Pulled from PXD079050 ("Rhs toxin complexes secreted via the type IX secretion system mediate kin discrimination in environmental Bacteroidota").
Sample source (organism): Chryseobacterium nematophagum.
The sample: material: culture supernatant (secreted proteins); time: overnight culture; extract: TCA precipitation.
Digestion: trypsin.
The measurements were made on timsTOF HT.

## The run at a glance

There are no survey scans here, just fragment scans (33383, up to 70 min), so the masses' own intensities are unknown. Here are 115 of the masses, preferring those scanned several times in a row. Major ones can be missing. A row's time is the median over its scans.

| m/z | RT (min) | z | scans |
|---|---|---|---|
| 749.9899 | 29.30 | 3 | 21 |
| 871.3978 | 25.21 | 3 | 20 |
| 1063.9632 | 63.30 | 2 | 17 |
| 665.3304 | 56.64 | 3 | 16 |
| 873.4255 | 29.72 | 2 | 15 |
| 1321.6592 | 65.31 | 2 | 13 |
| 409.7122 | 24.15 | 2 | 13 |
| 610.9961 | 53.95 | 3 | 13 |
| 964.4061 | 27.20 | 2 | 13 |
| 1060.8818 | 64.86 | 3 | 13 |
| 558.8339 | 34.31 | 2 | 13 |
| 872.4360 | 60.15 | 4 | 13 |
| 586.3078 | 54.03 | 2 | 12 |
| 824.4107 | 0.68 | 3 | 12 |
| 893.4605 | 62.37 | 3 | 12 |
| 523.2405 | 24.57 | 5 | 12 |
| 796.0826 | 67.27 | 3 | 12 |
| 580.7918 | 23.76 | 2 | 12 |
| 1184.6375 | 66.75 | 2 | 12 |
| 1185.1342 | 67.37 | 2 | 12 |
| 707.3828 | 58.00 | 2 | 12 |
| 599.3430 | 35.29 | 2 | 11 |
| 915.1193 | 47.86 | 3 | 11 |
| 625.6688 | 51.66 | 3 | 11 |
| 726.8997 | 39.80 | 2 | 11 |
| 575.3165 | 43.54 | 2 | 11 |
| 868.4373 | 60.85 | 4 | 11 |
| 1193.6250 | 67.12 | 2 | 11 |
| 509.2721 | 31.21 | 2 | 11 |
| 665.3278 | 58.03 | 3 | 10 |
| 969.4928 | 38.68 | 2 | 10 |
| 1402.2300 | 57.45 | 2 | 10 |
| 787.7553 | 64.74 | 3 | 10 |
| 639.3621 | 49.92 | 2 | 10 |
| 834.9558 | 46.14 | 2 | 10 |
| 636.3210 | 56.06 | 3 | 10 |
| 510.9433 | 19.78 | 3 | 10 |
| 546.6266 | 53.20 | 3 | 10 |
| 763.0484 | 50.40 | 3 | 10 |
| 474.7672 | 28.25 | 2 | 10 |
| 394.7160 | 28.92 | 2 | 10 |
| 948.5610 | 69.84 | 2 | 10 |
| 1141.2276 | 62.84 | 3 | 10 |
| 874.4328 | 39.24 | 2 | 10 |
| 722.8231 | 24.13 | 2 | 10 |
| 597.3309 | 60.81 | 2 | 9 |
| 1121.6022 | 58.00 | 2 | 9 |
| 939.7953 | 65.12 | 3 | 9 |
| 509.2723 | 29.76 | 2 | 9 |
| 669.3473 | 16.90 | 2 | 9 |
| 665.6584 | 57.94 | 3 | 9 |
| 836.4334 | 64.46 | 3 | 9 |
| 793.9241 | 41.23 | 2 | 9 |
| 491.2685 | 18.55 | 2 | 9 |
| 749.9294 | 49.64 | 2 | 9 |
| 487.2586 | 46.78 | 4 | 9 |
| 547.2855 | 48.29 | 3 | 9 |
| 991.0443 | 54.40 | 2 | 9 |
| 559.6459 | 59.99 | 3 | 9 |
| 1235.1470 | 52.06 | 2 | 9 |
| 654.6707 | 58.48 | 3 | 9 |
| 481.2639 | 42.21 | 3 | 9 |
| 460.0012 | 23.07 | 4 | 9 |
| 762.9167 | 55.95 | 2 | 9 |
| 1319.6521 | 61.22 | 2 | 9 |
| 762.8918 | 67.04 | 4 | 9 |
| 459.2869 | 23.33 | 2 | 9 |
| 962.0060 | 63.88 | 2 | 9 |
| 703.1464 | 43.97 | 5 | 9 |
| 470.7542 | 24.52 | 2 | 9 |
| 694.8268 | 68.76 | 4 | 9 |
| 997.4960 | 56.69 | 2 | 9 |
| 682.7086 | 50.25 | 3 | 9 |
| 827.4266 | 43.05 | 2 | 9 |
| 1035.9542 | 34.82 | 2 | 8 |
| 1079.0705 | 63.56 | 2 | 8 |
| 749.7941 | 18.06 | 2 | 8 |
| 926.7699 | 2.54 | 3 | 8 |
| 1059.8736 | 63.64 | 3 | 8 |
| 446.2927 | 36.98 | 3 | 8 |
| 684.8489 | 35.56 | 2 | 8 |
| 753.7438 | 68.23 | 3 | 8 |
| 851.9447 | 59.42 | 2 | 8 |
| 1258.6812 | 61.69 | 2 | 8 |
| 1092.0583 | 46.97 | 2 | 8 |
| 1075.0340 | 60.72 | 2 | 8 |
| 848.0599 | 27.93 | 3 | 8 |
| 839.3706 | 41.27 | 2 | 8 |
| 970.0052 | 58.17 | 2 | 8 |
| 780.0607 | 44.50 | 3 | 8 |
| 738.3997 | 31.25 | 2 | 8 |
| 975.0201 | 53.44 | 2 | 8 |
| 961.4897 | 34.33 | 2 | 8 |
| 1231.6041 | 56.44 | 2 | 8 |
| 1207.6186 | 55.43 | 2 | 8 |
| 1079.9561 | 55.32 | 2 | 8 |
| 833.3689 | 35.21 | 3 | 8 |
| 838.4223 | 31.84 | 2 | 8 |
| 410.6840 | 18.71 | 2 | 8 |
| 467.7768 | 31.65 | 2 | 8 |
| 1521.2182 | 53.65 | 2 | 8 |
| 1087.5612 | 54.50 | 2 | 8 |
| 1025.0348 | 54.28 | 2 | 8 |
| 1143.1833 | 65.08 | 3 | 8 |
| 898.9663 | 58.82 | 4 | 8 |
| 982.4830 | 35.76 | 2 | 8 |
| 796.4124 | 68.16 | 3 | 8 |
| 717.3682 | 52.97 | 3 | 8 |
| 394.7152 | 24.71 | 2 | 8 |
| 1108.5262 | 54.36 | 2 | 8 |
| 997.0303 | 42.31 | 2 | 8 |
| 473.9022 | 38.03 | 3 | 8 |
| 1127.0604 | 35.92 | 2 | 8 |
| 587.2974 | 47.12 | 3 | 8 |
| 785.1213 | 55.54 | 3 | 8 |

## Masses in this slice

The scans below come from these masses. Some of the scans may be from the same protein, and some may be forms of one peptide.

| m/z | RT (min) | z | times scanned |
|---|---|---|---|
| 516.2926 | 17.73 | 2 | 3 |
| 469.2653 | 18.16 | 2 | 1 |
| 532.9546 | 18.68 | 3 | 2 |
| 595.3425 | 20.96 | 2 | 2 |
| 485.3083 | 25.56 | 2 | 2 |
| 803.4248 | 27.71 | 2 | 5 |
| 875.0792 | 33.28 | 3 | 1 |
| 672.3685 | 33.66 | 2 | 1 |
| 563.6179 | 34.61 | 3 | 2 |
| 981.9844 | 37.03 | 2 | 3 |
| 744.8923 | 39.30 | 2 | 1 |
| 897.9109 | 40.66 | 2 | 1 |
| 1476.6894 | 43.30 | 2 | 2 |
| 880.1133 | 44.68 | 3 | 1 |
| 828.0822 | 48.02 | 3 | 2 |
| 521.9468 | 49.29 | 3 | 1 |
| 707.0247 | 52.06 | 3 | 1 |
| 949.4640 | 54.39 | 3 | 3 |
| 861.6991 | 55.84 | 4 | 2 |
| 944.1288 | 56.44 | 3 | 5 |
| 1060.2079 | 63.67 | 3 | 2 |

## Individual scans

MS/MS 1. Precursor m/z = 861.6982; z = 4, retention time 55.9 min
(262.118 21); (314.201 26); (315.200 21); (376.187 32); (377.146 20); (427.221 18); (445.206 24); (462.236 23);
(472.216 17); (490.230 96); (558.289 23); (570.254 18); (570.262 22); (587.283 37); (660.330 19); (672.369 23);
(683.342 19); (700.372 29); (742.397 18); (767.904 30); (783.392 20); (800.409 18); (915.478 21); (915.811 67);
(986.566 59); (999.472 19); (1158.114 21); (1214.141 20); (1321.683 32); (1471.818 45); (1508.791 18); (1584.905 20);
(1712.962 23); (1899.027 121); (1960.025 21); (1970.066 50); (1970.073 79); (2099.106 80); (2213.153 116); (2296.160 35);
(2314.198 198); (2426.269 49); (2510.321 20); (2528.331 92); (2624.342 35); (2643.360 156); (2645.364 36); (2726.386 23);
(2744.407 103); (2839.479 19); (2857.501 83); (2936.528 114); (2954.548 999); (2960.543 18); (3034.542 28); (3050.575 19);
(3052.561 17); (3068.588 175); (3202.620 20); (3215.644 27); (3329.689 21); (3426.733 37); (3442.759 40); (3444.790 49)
Proposed peptides:
* LDFNPITDTLTNEAGEQIKLDEPKGFELPAK, probability 0.99
From: Aconitate hydratase A (D1632_00970, A0A3M7LEP3)
Fragment ions: 315.200 is y3+, 986.566 is y9+, 672.369 is y12++, 1471.818 is y13+, 1584.905 is y14+, 1712.962 is y15+, 1899.027 is y17+, 1970.066 is y18+, 2099.106 is y19+, 2213.153 is y20+, 2314.198 is y21+, 1214.141 is y22++, 2528.331 is y23+, 2643.360 is y24+, 2744.407 is y25+, 915.478 is y25+++, 2857.501 is y26+, 2954.548 is y27+, 3068.588 is y28+, 767.904 is y28++++, 3215.644 is y29+, 376.187 is b3+, 490.230 is b4+, 587.283 is b5+, 700.372 is b6+, 2510.321 is y23-H2O+, 2726.386 is y25-H2O+, 2839.479 is y26-H2O+, 2936.528 is y27-H2O+, 3050.575 is y28-H2O+, 472.216 is b4-H2O+, 570.254 is b5-NH3+, 683.342 is b6-NH3+, 999.472 is b9-H2O+, 462.236 is a4+, 262.118 is internal FN, 377.146 is internal DFN, 427.221 is internal PITD, 915.811 is y25+++ isotope

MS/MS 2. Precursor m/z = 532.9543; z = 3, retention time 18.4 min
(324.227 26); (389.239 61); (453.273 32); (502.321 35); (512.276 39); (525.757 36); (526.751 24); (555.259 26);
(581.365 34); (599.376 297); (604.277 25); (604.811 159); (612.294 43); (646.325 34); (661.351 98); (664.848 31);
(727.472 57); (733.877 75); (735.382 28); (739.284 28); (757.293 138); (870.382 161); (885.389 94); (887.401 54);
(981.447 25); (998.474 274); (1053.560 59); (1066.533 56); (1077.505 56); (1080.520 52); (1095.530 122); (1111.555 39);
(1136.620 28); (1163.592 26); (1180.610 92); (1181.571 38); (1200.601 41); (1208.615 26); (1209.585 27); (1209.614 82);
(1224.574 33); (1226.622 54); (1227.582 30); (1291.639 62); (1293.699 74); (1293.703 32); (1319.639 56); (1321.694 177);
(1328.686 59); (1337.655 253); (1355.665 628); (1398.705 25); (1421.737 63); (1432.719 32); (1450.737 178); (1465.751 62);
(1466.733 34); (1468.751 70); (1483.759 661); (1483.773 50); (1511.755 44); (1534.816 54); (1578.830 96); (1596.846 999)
Proposed peptides: none found

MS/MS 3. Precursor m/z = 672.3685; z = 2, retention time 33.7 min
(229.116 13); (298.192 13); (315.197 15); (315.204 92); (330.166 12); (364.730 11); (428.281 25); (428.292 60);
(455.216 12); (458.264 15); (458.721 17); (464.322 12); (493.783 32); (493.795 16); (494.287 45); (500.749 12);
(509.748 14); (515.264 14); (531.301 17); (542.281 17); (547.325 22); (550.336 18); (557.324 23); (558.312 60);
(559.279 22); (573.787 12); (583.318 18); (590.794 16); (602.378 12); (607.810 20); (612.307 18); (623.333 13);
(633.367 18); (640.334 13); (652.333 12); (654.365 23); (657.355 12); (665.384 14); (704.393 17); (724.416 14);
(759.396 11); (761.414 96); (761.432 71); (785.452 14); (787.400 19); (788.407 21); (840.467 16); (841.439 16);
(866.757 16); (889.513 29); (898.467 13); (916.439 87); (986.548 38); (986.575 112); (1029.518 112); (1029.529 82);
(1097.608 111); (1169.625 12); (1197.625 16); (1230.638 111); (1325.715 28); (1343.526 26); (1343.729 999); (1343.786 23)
Relative to scan 1, this peptide measures about 2100.04 Da lighter. Recurring here: that scan's y3+ and y9+. Moved by the same mass: that scan's y23+ to 428.292 (y4+ here).
Proposed peptides:
* LDEPKGFELPAK, probability 0.99
From: Aconitate hydratase A (D1632_00970, A0A3M7LEP3)
Fragment ions: 315.204 is y3+, 428.292 is y4+, 557.324 is y5+, 704.393 is y6+, 761.414 is y7+, 889.513 is y8+, 986.575 is y9+, 493.783 is y9++, 558.312 is y10++, 1230.638 is y11+, 229.116 is b2+, 455.216 is b4+, 583.318 is b5+, 640.334 is b6+, 787.400 is b7+, 916.439 is b8+, 458.721 is b8++, 1029.529 is b9+, 515.264 is b9++, 1197.625 is b11+, 1097.608 is y10-H2O+, 590.794 is b11-NH3++, 330.166 is a3+, 1169.625 is a11+, 1343.729 is prec+

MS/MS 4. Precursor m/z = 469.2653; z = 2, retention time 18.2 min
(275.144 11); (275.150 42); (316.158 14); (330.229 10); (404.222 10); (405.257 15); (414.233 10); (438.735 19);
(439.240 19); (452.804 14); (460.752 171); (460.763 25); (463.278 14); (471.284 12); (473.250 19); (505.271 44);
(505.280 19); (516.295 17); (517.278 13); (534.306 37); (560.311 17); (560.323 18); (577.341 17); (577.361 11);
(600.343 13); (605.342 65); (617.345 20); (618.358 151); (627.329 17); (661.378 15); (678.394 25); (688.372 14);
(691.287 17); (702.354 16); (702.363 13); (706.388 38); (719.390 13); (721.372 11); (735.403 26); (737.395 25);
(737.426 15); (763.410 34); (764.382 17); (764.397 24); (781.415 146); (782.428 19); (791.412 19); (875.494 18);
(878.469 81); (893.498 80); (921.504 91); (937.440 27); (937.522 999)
Proposed peptides:
* RYLTATGR, probability 0.99
From: Aconitate hydratase A (D1632_00970, A0A3M7LEP3)
Fragment ions: 404.222 is y4+, 505.271 is y5+, 618.358 is y6+, 781.415 is y7+, 534.306 is b4+, 605.342 is b5+, 706.388 is b6+, 763.410 is b7+, 316.158 is y3-NH3+, 600.343 is y6-H2O+, 764.397 is y7-NH3+, 516.295 is b4-H2O+, 517.278 is b4-NH3+, 688.372 is b6-H2O+, 405.257 is a3+, 678.394 is a6+, 460.752 is prec-NH3++, 937.522 is prec+

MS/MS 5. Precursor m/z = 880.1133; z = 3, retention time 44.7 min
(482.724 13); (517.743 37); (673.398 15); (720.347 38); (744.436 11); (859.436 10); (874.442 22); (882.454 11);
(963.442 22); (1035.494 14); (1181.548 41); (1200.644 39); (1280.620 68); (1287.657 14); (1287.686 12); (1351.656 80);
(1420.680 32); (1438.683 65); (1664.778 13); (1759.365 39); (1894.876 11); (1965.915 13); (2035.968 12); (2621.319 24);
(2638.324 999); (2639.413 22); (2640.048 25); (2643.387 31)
Proposed peptides:
* RADGNPNTHAFVASPEMVAAVAISGR, probability 0.90
From: Aconitate hydratase A (D1632_00970, A0A3M7LEP3)
Fragment ions: 673.398 is y7+, 744.436 is y8+, 1200.644 is y12+, 1287.686 is y13+, 963.442 is b9+, 517.743 is b10++, 1181.548 is b11+, 1280.620 is b12+, 1351.656 is b13+, 1438.683 is b14+, 1664.778 is b16+, 1894.876 is b18+, 1965.915 is b19+, 1420.680 is b14-H2O+, 874.442 is prec-NH3+++, 2638.324 is prec+

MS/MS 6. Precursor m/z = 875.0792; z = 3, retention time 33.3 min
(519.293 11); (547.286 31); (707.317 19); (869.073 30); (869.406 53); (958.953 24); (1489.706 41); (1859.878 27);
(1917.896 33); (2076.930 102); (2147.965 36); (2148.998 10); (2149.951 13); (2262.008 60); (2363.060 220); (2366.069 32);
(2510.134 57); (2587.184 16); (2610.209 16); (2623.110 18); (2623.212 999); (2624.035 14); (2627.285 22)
Proposed peptides:
* IFTNAC[+57.0215]GPC[+57.0215]IGQWDREGAEKGEK, probability 0.90
From: Aconitate hydratase A (D1632_00970, A0A3M7LEP3)
Fragment ions: 1489.706 is y13+, 1859.878 is y16+, 958.953 is y17++, 2076.930 is y18+, 2147.965 is y19+, 2262.008 is y20+, 2363.060 is y21+, 2510.134 is y22+, 547.286 is b5+, 707.317 is b6+, 519.293 is a5+, 869.073 is prec-H2O+++, 869.406 is prec-NH3+++, 2623.212 is prec+

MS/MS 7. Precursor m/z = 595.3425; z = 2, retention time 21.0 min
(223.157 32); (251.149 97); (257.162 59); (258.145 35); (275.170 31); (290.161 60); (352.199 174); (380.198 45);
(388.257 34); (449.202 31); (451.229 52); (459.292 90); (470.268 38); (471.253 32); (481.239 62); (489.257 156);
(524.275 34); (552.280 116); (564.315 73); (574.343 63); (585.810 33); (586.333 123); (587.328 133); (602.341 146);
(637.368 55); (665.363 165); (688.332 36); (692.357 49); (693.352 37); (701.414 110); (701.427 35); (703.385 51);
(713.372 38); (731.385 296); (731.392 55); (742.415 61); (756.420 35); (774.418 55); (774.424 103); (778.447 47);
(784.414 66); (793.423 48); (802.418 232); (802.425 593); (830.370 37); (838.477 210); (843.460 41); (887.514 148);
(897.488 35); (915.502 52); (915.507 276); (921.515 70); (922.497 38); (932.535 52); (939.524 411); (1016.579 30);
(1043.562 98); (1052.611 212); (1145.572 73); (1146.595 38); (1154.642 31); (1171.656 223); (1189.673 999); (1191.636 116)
Proposed peptides:
* HLTHLEAIQK, probability 0.99
From: General stress protein (D1632_11195, A0A3M7LBM6)
Fragment ions: 275.170 is y2+, 388.257 is y3+, 459.292 is y4+, 701.414 is y6+, 838.477 is y7+, 939.524 is y8+, 470.268 is y8++, 1052.611 is y9+, 251.149 is b2+, 352.199 is b3+, 489.257 is b4+, 602.341 is b5+, 731.385 is b6+, 802.418 is b7+, 915.507 is b8+, 1043.562 is b9+, 257.162 is y2-H2O+, 258.145 is y2-NH3+, 921.515 is y8-H2O+, 922.497 is y8-NH3+, 471.253 is b4-H2O+, 713.372 is b6-H2O+, 784.414 is b7-H2O+, 897.488 is b8-H2O+, 223.157 is a2+, 574.343 is a5+, 703.385 is a6+, 774.424 is a7+, 887.514 is a8+, 586.333 is prec-H2O++, 1189.673 is prec+, 451.229 is internal HLEA, 481.239 is internal THLE

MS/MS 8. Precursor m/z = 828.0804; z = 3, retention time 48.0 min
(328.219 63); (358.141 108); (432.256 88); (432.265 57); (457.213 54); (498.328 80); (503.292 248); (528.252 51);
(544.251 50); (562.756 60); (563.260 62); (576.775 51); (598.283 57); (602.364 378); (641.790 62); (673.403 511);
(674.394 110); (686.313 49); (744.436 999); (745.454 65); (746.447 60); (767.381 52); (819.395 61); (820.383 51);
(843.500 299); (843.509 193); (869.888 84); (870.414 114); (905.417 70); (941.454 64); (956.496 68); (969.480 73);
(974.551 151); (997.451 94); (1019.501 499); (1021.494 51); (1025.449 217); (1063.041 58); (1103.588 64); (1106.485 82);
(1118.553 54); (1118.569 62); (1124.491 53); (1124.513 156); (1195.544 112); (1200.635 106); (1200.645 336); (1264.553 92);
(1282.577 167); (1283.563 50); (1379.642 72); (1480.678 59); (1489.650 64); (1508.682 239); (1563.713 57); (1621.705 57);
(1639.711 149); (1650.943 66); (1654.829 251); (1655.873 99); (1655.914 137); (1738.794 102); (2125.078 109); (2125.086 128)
Compared with scan 5, the neutral mass is about 156.10 Da lighter. Recurring here: scan 5's y7+, y8+ and y12+. Shifted by that mass: that scan's b11+ to 1025.449 (b10+ here), b12+ to 1124.513 (b11+ here), b13+ to 1195.544 (b12+ here), b14+ to 1282.577 (b13+ here), b16+ to 1508.682 (b15+ here).
Proposed peptides:
* ADGNPNTHAFVASPEMVAAVAISGR, probability 0.99
From: Aconitate hydratase A (D1632_00970, A0A3M7LEP3)
Fragment ions: 432.256 is y4+, 503.292 is y5+, 602.364 is y6+, 673.403 is y7+, 744.436 is y8+, 843.509 is y9+, 974.551 is y10+, 1103.588 is y11+, 1200.645 is y12+, 2125.086 is y21+, 1063.041 is y21++, 358.141 is b4+, 1025.449 is b10+, 1124.513 is b11+, 562.756 is b11++, 1195.544 is b12+, 598.283 is b12++, 1282.577 is b13+, 641.790 is b13++, 1379.642 is b14+, 1508.682 is b15+, 1639.711 is b16+, 1738.794 is b17+, 869.888 is b17++, 905.417 is b18++, 1106.485 is b11-H2O+, 1264.553 is b13-H2O+, 1621.705 is b16-H2O+, 997.451 is a10+, 1480.678 is a15+, 457.213 is internal PEMV, 528.252 is internal PEMVA, 563.260 is b11++ isotope

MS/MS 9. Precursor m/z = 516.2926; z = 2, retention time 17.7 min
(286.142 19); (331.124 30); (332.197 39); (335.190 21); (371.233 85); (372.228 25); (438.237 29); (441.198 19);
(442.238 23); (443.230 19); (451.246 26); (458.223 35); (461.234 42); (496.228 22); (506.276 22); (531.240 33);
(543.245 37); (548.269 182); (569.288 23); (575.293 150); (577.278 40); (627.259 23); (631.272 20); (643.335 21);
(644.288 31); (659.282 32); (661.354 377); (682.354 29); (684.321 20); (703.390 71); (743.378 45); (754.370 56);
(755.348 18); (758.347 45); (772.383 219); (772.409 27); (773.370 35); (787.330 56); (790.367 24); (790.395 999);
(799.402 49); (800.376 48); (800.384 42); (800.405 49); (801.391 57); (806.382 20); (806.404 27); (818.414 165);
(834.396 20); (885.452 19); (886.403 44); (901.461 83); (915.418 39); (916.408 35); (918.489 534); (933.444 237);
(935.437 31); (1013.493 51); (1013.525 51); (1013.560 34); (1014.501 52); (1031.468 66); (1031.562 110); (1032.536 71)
Proposed peptides:
* IKELSENAK, probability 0.99
From: General stress protein (D1632_11195, A0A3M7LBM6)
Fragment ions: 332.197 is y3+, 461.234 is y4+, 548.269 is y5+, 661.354 is y6+, 790.395 is y7+, 918.489 is y8+, 371.233 is b3+, 885.452 is b8+, 443.230 is b8++, 531.240 is y5-NH3+, 643.335 is y6-H2O+, 772.383 is y7-H2O+, 773.370 is y7-NH3+, 901.461 is y8-NH3+, 331.124 is internal SEN

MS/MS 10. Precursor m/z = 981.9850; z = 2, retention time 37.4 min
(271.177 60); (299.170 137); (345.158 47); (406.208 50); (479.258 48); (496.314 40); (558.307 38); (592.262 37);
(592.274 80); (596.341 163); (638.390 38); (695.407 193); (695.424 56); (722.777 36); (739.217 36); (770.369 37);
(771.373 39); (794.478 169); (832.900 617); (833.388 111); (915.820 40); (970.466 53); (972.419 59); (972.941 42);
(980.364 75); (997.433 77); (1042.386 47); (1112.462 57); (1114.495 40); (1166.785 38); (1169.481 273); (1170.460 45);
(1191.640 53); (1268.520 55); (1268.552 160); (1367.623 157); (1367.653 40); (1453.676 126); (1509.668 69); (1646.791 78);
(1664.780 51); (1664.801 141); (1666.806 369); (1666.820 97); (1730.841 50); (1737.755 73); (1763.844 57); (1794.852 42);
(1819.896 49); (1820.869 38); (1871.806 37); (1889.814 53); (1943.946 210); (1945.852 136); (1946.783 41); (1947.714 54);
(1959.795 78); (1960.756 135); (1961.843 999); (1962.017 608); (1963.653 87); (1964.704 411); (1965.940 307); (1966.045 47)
Proposed peptides:
* AAGVPSIVVGDQNYGEGSSR, probability 0.99
From: Aconitate hydratase A (D1632_00970, A0A3M7LEP3)
Fragment ions: 406.208 is y4+, 592.274 is y6+, 997.433 is y9+, 1112.462 is y10+, 1169.481 is y11+, 1268.552 is y12+, 1367.623 is y13+, 1664.780 is y16+, 832.900 is y16++, 1763.844 is y17+, 1820.869 is y18+, 299.170 is b4+, 596.341 is b7+, 695.407 is b8+, 794.478 is b9+, 1646.791 is y16-H2O+, 271.177 is a4+, 496.314 is internal PSIVV

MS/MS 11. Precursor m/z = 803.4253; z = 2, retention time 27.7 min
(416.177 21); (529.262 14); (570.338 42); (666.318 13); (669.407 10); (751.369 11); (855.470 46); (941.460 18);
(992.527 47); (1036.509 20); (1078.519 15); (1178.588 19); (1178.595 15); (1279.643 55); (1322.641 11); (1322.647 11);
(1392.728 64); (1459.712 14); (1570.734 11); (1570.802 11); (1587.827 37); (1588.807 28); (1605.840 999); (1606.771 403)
Proposed peptides:
* NVLTGEHGEVPAVQR, probability 0.99
From: Aconitate hydratase A (D1632_00970, A0A3M7LEP3)
Fragment ions: 570.338 is y5+, 669.407 is y6+, 855.470 is y8+, 992.527 is y9+, 1178.588 is y11+, 1279.643 is y12+, 1392.728 is y13+, 751.369 is b7+, 1036.509 is b10+, 1605.840 is prec+

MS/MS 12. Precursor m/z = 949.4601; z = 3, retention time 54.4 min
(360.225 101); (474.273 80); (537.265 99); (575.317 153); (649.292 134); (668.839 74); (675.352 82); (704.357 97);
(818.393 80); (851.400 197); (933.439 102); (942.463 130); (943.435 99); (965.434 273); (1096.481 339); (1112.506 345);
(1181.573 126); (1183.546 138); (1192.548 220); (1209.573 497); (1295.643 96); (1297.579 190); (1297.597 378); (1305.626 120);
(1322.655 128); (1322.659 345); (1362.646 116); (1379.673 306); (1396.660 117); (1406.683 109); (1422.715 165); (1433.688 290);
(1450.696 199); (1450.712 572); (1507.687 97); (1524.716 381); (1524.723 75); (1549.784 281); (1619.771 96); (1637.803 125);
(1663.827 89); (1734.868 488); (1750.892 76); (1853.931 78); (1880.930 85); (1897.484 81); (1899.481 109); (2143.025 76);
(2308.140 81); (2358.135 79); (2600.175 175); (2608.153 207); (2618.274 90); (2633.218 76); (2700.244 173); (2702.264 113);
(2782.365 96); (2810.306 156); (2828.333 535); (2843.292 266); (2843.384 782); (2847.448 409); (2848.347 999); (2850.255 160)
Proposed peptides:
* GHLDNISNNMLIGAVNAFNM[+15.9949]ETNNVK, probability 0.99
From: Aconitate hydratase A (D1632_00970, A0A3M7LEP3)
Fragment ions: 360.225 is y3+, 474.273 is y4+, 575.317 is y5+, 704.357 is y6+, 1112.506 is y9+, 1183.546 is y10+, 1297.579 is y11+, 649.292 is y11++, 1396.660 is y12+, 1524.716 is y14+, 1637.803 is y15+, 1750.892 is y16+, 851.400 is b8+, 965.434 is b9+, 1096.481 is b10+, 1209.573 is b11+, 1322.655 is b12+, 1379.673 is b13+, 1450.712 is b14+, 1549.784 is b15+, 1663.827 is b16+, 1734.868 is b17+, 2143.025 is b20+, 2700.244 is b25+, 1507.687 is y14-NH3+, 1619.771 is y15-H2O+, 1192.548 is b11-NH3+, 1305.626 is b12-NH3+, 1362.646 is b13-NH3+, 1433.688 is b14-NH3+, 1181.573 is a11+, 1422.715 is a14+

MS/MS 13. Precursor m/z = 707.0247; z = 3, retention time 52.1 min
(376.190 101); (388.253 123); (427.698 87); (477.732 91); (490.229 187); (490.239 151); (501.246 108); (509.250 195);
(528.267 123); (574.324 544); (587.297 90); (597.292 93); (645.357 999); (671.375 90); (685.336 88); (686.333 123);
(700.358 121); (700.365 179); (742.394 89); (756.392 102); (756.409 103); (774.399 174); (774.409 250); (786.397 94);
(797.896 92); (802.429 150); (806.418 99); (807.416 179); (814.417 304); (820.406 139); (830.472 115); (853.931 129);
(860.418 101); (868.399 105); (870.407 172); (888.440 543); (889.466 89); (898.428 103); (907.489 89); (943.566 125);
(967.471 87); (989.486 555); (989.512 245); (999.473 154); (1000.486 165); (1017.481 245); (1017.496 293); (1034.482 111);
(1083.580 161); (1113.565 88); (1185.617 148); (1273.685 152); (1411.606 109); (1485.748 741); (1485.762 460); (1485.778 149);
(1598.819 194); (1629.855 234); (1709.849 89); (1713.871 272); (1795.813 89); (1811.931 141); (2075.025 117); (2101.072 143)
Relative to scan 1, the neutral mass is about 1324.71 Da lighter. Shared peaks include that scan's b3+, b4+ and b6+. Moved by the same mass: that scan's y15+ to 388.253 (y3+ here), y17+ to 574.324 (y5+ here), y18+ to 645.357 (y6+ here), y19+ to 774.399 (y7+ here), y20+ to 888.440 (y8+ here).
Proposed peptides:
* LDFNPITDTLTNEAGEQIK, probability 0.99
From: Aconitate hydratase A (D1632_00970, A0A3M7LEP3)
Fragment ions: 388.253 is y3+, 574.324 is y5+, 645.357 is y6+, 774.399 is y7+, 888.440 is y8+, 989.486 is y9+, 1629.855 is y15+, 376.190 is b3+, 490.229 is b4+, 700.365 is b6+, 1017.496 is b9+, 756.392 is y7-H2O+, 1185.617 is y11-H2O+, 806.418 is y15-H2O++, 898.428 is b8-H2O+, 999.473 is b9-H2O+, 1113.565 is b10-NH3+, 528.267 is internal PITDT

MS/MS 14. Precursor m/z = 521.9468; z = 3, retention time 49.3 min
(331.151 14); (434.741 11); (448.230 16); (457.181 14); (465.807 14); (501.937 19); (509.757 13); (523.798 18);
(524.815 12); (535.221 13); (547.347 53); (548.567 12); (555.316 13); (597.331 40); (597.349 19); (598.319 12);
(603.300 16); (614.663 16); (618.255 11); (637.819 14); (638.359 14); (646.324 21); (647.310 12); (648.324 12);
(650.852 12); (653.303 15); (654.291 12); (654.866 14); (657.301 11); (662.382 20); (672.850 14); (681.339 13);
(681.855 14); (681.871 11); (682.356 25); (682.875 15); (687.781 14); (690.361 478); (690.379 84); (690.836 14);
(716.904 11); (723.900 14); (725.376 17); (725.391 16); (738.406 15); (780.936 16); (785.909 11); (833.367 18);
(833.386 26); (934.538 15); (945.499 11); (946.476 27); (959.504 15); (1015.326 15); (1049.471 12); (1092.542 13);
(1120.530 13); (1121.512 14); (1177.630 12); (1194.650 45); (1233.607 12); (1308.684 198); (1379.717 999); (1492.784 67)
Proposed peptides: no peptide assigned

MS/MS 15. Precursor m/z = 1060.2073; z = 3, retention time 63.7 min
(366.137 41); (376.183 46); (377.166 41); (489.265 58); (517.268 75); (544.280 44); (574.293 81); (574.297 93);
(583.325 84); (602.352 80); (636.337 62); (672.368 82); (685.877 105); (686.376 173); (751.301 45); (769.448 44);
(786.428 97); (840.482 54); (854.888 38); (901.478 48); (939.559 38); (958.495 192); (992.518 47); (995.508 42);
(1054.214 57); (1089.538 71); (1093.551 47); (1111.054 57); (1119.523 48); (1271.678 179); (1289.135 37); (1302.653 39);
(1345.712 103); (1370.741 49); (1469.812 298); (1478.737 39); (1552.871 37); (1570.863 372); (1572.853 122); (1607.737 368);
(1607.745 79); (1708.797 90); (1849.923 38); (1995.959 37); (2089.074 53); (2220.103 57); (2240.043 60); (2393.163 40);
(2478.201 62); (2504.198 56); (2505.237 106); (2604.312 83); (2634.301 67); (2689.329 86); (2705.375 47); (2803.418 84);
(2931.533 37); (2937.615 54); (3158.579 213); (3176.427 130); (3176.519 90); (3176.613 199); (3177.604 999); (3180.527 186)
Proposed peptides:
* AVIM[+15.9949]EPIMKLEVVTPEEYMGDIVGDLNR at M+1, probability 0.90
From: Elongation factor G (fusA, A0A3M7LG00)
Fragment ions: 517.268 is y4+, 574.293 is y5+, 901.478 is y8+, 958.495 is y9+, 1089.538 is y10+, 1607.737 is y14+, 1708.797 is y15+, 854.888 is y15++, 1271.678 is b11+, 636.337 is b11++, 1370.741 is b12+, 685.877 is b12++, 1469.812 is b13+, 1570.863 is b14+, 2089.074 is b18+, 2220.103 is b19+, 2505.237 is b22+, 2604.312 is b23+, 1302.653 is b23++, 1552.871 is b14-H2O+, 3177.604 is prec+, 686.376 is b12++ isotope

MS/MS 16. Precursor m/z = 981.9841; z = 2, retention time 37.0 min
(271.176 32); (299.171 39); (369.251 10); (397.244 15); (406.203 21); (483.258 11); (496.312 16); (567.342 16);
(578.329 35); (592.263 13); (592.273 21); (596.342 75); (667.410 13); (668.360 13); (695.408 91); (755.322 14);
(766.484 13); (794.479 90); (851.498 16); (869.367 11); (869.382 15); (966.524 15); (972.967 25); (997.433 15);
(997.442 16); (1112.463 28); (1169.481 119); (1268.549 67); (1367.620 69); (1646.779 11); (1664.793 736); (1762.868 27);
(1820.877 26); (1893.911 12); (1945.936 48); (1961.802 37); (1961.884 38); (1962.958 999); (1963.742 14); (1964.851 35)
The same precursor as scan 10 and at about the same time. Shared peaks include scan 10's y6+, y9+, y10+, y11+, y12+, y13+, y16+ and y18+.
Proposed peptides:
* AAGVPSIVVGDQNYGEGSSR, probability 0.99
From: Aconitate hydratase A (D1632_00970, A0A3M7LEP3)
Fragment ions: 406.203 is y4+, 592.273 is y6+, 755.322 is y7+, 869.382 is y8+, 997.433 is y9+, 1112.463 is y10+, 1169.481 is y11+, 1268.549 is y12+, 1367.620 is y13+, 1664.793 is y16+, 1820.877 is y18+, 299.171 is b4+, 483.258 is b6+, 596.342 is b7+, 695.408 is b8+, 794.479 is b9+, 851.498 is b10+, 966.524 is b11+, 1646.779 is y16-H2O+, 578.329 is b7-H2O+, 271.176 is a4+, 667.410 is a8+, 766.484 is a9+, 972.967 is prec-H2O++, 1962.958 is prec+, 369.251 is internal IVVG, 397.244 is internal VPSI, 496.312 is internal PSIVV

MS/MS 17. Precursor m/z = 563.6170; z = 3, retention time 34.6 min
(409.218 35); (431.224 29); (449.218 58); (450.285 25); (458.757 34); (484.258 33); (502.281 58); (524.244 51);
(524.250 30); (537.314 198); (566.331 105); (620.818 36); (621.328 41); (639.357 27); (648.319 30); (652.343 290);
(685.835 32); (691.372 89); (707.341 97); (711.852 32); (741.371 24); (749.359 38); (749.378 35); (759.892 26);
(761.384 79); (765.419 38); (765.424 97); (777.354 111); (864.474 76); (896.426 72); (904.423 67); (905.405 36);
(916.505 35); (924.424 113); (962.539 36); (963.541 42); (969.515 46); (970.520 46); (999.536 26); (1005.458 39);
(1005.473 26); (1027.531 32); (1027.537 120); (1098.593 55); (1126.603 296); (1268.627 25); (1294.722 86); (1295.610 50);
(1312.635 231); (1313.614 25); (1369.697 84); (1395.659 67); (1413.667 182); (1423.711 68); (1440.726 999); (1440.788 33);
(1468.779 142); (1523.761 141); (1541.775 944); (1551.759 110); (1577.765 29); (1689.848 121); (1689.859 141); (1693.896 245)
Proposed peptides:
* FTAERDGFLDSFRK, probability 0.99
From: Aconitate hydratase A (D1632_00970, A0A3M7LEP3)
Fragment ions: 450.285 is y3+, 537.314 is y4+, 652.343 is y5+, 765.424 is y6+, 969.515 is y8+, 620.818 is y10++, 1369.697 is y11+, 1440.726 is y12+, 1541.775 is y13+, 777.354 is b7+, 924.424 is b8+, 1423.711 is y12-NH3+, 1523.761 is y13-H2O+, 749.359 is a7+, 896.426 is a8+, 970.520 is y8+ isotope

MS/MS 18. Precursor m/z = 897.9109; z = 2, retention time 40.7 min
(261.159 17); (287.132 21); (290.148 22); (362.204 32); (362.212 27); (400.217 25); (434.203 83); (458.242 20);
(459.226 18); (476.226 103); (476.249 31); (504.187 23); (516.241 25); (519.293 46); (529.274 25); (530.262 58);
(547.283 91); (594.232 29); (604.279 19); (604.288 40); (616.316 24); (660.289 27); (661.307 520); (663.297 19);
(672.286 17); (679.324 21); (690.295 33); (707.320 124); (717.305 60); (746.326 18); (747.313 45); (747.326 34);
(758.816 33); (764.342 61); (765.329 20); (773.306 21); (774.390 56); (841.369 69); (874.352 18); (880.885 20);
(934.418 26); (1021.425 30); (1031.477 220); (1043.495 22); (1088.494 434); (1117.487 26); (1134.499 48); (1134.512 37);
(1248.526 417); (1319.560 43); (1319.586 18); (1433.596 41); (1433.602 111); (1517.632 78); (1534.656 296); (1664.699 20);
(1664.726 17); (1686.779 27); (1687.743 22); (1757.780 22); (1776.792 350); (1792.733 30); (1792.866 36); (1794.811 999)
Compared with scan 6, this peptide measures about 828.41 Da lighter. The peaks in common include that scan's b5+ and b6+. Moved by the same mass: scan 6's y13+ to 661.307 (y5+ here), y16+ to 1031.477 (y8+ here), y18+ to 1248.526 (y10+ here), y19+ to 1319.560 (y11+ here), y20+ to 1433.602 (y12+ here).
Proposed peptides:
* IFTNAC[+57.0215]GPC[+57.0215]IGQWDR, probability 0.99
From: Aconitate hydratase A (D1632_00970, A0A3M7LEP3)
Fragment ions: 290.148 is y2+, 476.226 is y3+, 604.288 is y4+, 661.307 is y5+, 774.390 is y6+, 934.418 is y7+, 1031.477 is y8+, 516.241 is y8++, 1088.494 is y9+, 1248.526 is y10+, 1319.560 is y11+, 660.289 is y11++, 1433.602 is y12+, 717.305 is y12++, 1534.656 is y13+, 841.369 is y14++, 261.159 is b2+, 362.204 is b3+, 476.249 is b4+, 547.283 is b5+, 707.320 is b6+, 764.342 is b7+, 1021.425 is b9+, 1134.512 is b10+, 1319.586 is b12+, 1517.632 is y13-NH3+, 758.816 is y13-H2O++, 1664.699 is y14-NH3+, 458.242 is b4-H2O+, 459.226 is b4-NH3+, 529.274 is b5-H2O+, 530.262 is b5-NH3+, 690.295 is b6-NH3+, 746.326 is b7-H2O+, 747.313 is b7-NH3+, 1117.487 is b10-NH3+, 519.293 is a5+, 679.324 is a6+, 1794.811 is prec+, 434.203 is internal FTNA

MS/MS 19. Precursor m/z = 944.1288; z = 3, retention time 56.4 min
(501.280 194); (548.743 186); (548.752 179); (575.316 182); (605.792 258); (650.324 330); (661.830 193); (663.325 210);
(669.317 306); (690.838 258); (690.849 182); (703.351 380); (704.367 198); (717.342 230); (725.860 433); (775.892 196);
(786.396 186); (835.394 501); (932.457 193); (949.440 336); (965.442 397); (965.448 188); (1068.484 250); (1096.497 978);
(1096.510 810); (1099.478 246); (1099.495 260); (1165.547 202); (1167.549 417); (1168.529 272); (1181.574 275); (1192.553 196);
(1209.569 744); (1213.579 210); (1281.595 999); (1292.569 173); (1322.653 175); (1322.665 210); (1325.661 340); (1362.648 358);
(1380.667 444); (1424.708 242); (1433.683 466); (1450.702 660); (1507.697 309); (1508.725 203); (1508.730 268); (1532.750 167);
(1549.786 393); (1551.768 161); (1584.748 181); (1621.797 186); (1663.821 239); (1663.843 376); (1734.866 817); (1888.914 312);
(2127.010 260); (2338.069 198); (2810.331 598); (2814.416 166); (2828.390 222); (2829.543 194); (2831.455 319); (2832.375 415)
Against scan 12, this peptide measures about 15.99 Da lighter. Recurring here: scan 12's b11+, b12+, b14+, b15+, b16+, b17+, y5+ and y6+. Moved by the same mass: scan 12's b20+ to 2127.010, y9+ to 1096.510, y10+ to 1167.549, y11+ to 1281.595, y12+ to 1380.667.
Proposed peptides:
* GHLDNISNNMLIGAVNAFNMETNNVK, probability 0.99
From: Aconitate hydratase A (D1632_00970, A0A3M7LEP3)
Fragment ions: 575.316 is y5+, 704.367 is y6+, 835.394 is y7+, 949.440 is y8+, 1096.510 is y9+, 548.752 is y9++, 1167.549 is y10+, 1281.595 is y11+, 1380.667 is y12+, 690.838 is y12++, 1508.725 is y14+, 1621.797 is y15+, 650.324 is b6+, 965.442 is b9+, 1096.497 is b10+, 548.743 is b10++, 1209.569 is b11+, 1322.653 is b12+, 661.830 is b12++, 1450.702 is b14+, 725.860 is b14++, 1549.786 is b15+, 1663.821 is b16+, 1734.866 is b17+, 2127.010 is b20+, 1192.553 is b11-NH3+, 1362.648 is b13-NH3+, 1433.683 is b14-NH3+, 717.342 is b14-NH3++, 1532.750 is b15-NH3+, 932.457 is b18-H2O++, 1068.484 is a10+, 1181.574 is a11+

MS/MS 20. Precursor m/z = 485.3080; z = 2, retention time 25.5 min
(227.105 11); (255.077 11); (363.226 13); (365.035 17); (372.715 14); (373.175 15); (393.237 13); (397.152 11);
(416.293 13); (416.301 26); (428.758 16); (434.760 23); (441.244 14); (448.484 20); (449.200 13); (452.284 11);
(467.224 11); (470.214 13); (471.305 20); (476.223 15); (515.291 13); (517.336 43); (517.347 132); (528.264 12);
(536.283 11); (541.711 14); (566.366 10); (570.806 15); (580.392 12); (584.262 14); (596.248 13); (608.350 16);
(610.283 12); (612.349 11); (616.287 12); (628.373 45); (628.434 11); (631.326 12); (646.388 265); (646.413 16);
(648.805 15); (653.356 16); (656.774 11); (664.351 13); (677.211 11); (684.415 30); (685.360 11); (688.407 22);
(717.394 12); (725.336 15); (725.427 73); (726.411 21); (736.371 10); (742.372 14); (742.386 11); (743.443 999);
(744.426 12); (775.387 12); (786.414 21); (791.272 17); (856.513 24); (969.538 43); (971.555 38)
Proposed peptides:
* ILPESLVAK, probability 0.60
From: SDR family NAD(P)-dependent oxidoreductase (D1632_17545, A0A3M7L676), if the peptide is right
Fragment ions: 517.336 is y5+, 646.388 is y6+, 743.443 is y7+, 856.513 is y8+, 428.758 is y8++, 628.373 is y6-H2O+, 725.427 is y7-H2O+, 726.411 is y7-NH3+, 227.105 is internal PE

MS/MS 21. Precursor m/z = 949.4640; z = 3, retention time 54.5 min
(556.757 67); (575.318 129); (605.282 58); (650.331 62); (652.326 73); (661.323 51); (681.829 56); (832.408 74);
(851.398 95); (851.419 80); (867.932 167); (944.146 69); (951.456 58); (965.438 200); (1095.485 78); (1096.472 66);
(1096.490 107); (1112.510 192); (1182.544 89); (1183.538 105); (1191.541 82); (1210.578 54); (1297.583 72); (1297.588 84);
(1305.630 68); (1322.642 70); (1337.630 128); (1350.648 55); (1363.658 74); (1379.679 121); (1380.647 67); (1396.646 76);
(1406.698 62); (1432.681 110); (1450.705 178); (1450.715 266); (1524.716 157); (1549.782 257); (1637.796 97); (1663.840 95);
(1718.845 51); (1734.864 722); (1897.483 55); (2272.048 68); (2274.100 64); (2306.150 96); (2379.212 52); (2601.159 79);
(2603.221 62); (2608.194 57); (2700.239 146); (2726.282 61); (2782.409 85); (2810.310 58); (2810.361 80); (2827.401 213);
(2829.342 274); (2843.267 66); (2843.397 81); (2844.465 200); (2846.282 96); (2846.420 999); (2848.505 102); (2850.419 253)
Same precursor as scan 12 and at about the same time. The peaks in common include scan 12's b25+, y5+, y9+, y10+, y11+, y12+, y14+ and y15+.
Proposed peptides:
* GHLDNISNNMLIGAVNAFNM[+15.9949]ETNNVK, probability 0.99
From: Aconitate hydratase A (D1632_00970, A0A3M7LEP3)
Fragment ions: 575.318 is y5+, 1112.510 is y9+, 556.757 is y9++, 1183.538 is y10+, 1297.583 is y11+, 1396.646 is y12+, 1524.716 is y14+, 1637.796 is y15+, 650.331 is b6+, 851.398 is b8+, 965.438 is b9+, 1096.490 is b10+, 605.282 is b11++, 1322.642 is b12+, 1379.679 is b13+, 1450.715 is b14+, 1549.782 is b15+, 1663.840 is b16+, 832.408 is b16++, 1734.864 is b17+, 867.932 is b17++, 2272.048 is b21+, 2601.159 is b24+, 2700.239 is b25+, 1350.648 is b25++, 1095.485 is y9-NH3+, 1191.541 is b11-H2O+, 1305.630 is b12-NH3+, 681.829 is b13-NH3++, 1432.681 is b14-H2O+

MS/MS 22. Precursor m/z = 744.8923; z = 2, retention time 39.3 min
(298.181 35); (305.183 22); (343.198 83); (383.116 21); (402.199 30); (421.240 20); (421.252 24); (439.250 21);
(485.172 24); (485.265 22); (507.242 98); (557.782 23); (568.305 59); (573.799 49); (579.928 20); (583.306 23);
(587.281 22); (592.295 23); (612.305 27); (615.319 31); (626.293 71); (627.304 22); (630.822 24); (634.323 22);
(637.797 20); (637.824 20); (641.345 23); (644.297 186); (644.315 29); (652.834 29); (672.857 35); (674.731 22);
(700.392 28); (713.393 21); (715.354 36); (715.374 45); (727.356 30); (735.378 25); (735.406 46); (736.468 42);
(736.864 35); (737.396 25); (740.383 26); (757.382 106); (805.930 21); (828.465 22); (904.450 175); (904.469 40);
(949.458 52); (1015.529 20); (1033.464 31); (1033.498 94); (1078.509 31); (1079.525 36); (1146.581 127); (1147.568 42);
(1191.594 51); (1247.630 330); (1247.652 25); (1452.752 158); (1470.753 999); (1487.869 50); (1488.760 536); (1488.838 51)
Proposed peptides:
* QLTLEFIHSDGTK, probability 0.99
From: Aconitate hydratase A (D1632_00970, A0A3M7LEP3)
Fragment ions: 305.183 is y3+, 507.242 is y5+, 644.297 is y6+, 757.382 is y7+, 904.450 is y8+, 1033.498 is y9+, 1146.581 is y10+, 573.799 is y10++, 1247.630 is y11+, 343.198 is b3+, 402.199 is y4-H2O+, 626.293 is y6-H2O+, 615.319 is y11-H2O++, 715.374 is b6-NH3+, 612.305 is b11-H2O++

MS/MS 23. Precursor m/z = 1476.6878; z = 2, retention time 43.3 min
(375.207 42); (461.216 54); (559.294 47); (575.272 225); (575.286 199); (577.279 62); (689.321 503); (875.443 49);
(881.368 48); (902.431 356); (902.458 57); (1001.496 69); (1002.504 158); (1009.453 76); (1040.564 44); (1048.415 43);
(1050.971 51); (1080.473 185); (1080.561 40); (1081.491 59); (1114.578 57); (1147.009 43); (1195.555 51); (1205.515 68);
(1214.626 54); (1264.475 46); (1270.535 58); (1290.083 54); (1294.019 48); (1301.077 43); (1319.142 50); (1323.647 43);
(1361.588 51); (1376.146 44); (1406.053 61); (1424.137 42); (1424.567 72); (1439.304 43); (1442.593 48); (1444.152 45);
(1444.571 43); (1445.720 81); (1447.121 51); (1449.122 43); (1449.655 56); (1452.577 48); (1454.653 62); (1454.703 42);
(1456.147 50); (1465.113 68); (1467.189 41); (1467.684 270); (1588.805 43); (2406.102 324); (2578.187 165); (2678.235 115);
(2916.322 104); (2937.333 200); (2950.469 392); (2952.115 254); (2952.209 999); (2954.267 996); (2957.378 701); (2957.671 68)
Proposed peptides:
* GFAVGDNGYQAPSEDGSSVIVNVNPTSDR, probability 0.90
From: Aconitate hydratase A (D1632_00970, A0A3M7LEP3)
Fragment ions: 575.272 is y5+, 689.321 is y6+, 902.431 is y8+, 1001.496 is y9+, 1114.578 is y10+, 2406.102 is y23+, 2578.187 is y25+, 375.207 is b4+, 881.368 is b9+, 1009.453 is b10+, 1080.473 is b11+, 1467.684 is prec-H2O++

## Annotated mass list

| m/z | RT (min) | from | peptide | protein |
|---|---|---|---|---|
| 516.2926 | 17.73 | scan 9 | IKELSENAK | General stress protein (A0A3M7LBM6) |
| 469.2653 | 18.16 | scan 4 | RYLTATGR | Aconitate hydratase A (A0A3M7LEP3) |
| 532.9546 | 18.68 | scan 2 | unknown | - |
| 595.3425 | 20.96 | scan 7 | HLTHLEAIQK | General stress protein (A0A3M7LBM6) |
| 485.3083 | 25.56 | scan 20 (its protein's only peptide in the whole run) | ILPESLVAK (uncertain) | SDR family NAD(P)-dependent oxidoreductase (A0A3M7L676), if the peptide is right (rests on one peptide) |
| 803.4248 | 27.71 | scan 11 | NVLTGEHGEVPAVQR | Aconitate hydratase A (A0A3M7LEP3) |
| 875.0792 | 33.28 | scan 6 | IFTNAC[+57.0215]GPC[+57.0215]IGQWDREGAEKGEK | Aconitate hydratase A (A0A3M7LEP3) |
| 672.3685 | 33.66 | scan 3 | LDEPKGFELPAK | Aconitate hydratase A (A0A3M7LEP3) |
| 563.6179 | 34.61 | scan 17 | FTAERDGFLDSFRK | Aconitate hydratase A (A0A3M7LEP3) |
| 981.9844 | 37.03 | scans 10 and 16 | AAGVPSIVVGDQNYGEGSSR | Aconitate hydratase A (A0A3M7LEP3) |
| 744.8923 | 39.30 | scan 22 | QLTLEFIHSDGTK | Aconitate hydratase A (A0A3M7LEP3) |
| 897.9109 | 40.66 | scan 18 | IFTNAC[+57.0215]GPC[+57.0215]IGQWDR | Aconitate hydratase A (A0A3M7LEP3) |
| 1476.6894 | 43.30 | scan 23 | GFAVGDNGYQAPSEDGSSVIVNVNPTSDR | Aconitate hydratase A (A0A3M7LEP3) |
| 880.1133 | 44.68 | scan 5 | RADGNPNTHAFVASPEMVAAVAISGR | Aconitate hydratase A (A0A3M7LEP3) |
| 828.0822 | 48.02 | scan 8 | ADGNPNTHAFVASPEMVAAVAISGR | Aconitate hydratase A (A0A3M7LEP3) |
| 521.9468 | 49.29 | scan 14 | unknown | - |
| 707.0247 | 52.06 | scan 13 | LDFNPITDTLTNEAGEQIK | Aconitate hydratase A (A0A3M7LEP3) |
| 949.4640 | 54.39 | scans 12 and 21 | GHLDNISNNMLIGAVNAFNM[+15.9949]ETNNVK | Aconitate hydratase A (A0A3M7LEP3) |
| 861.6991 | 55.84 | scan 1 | LDFNPITDTLTNEAGEQIKLDEPKGFELPAK | Aconitate hydratase A (A0A3M7LEP3) |
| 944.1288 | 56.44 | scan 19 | GHLDNISNNMLIGAVNAFNMETNNVK | Aconitate hydratase A (A0A3M7LEP3) |
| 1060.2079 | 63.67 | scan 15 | AVIM[+15.9949]EPIMKLEVVTPEEYMGDIVGDLNR at M+1 | fusA |

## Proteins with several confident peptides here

- Scans 1, 3, 4, 5, 6, 8, 10, 11, 12, 13, 16, 17, 18, 19, 21, 22 and 23: 14 peptides of Aconitate hydratase A (D1632_00970, A0A3M7LEP3). These scans cover residues 273-280, 399-412, 418-440, 454-539, 583-623, 627-646 and 712-724 of its 756 residues.
- Scans 7 and 9: 2 peptides of General stress protein (D1632_11195, A0A3M7LBM6). These scans cover residues 5-23 of its 168 residues.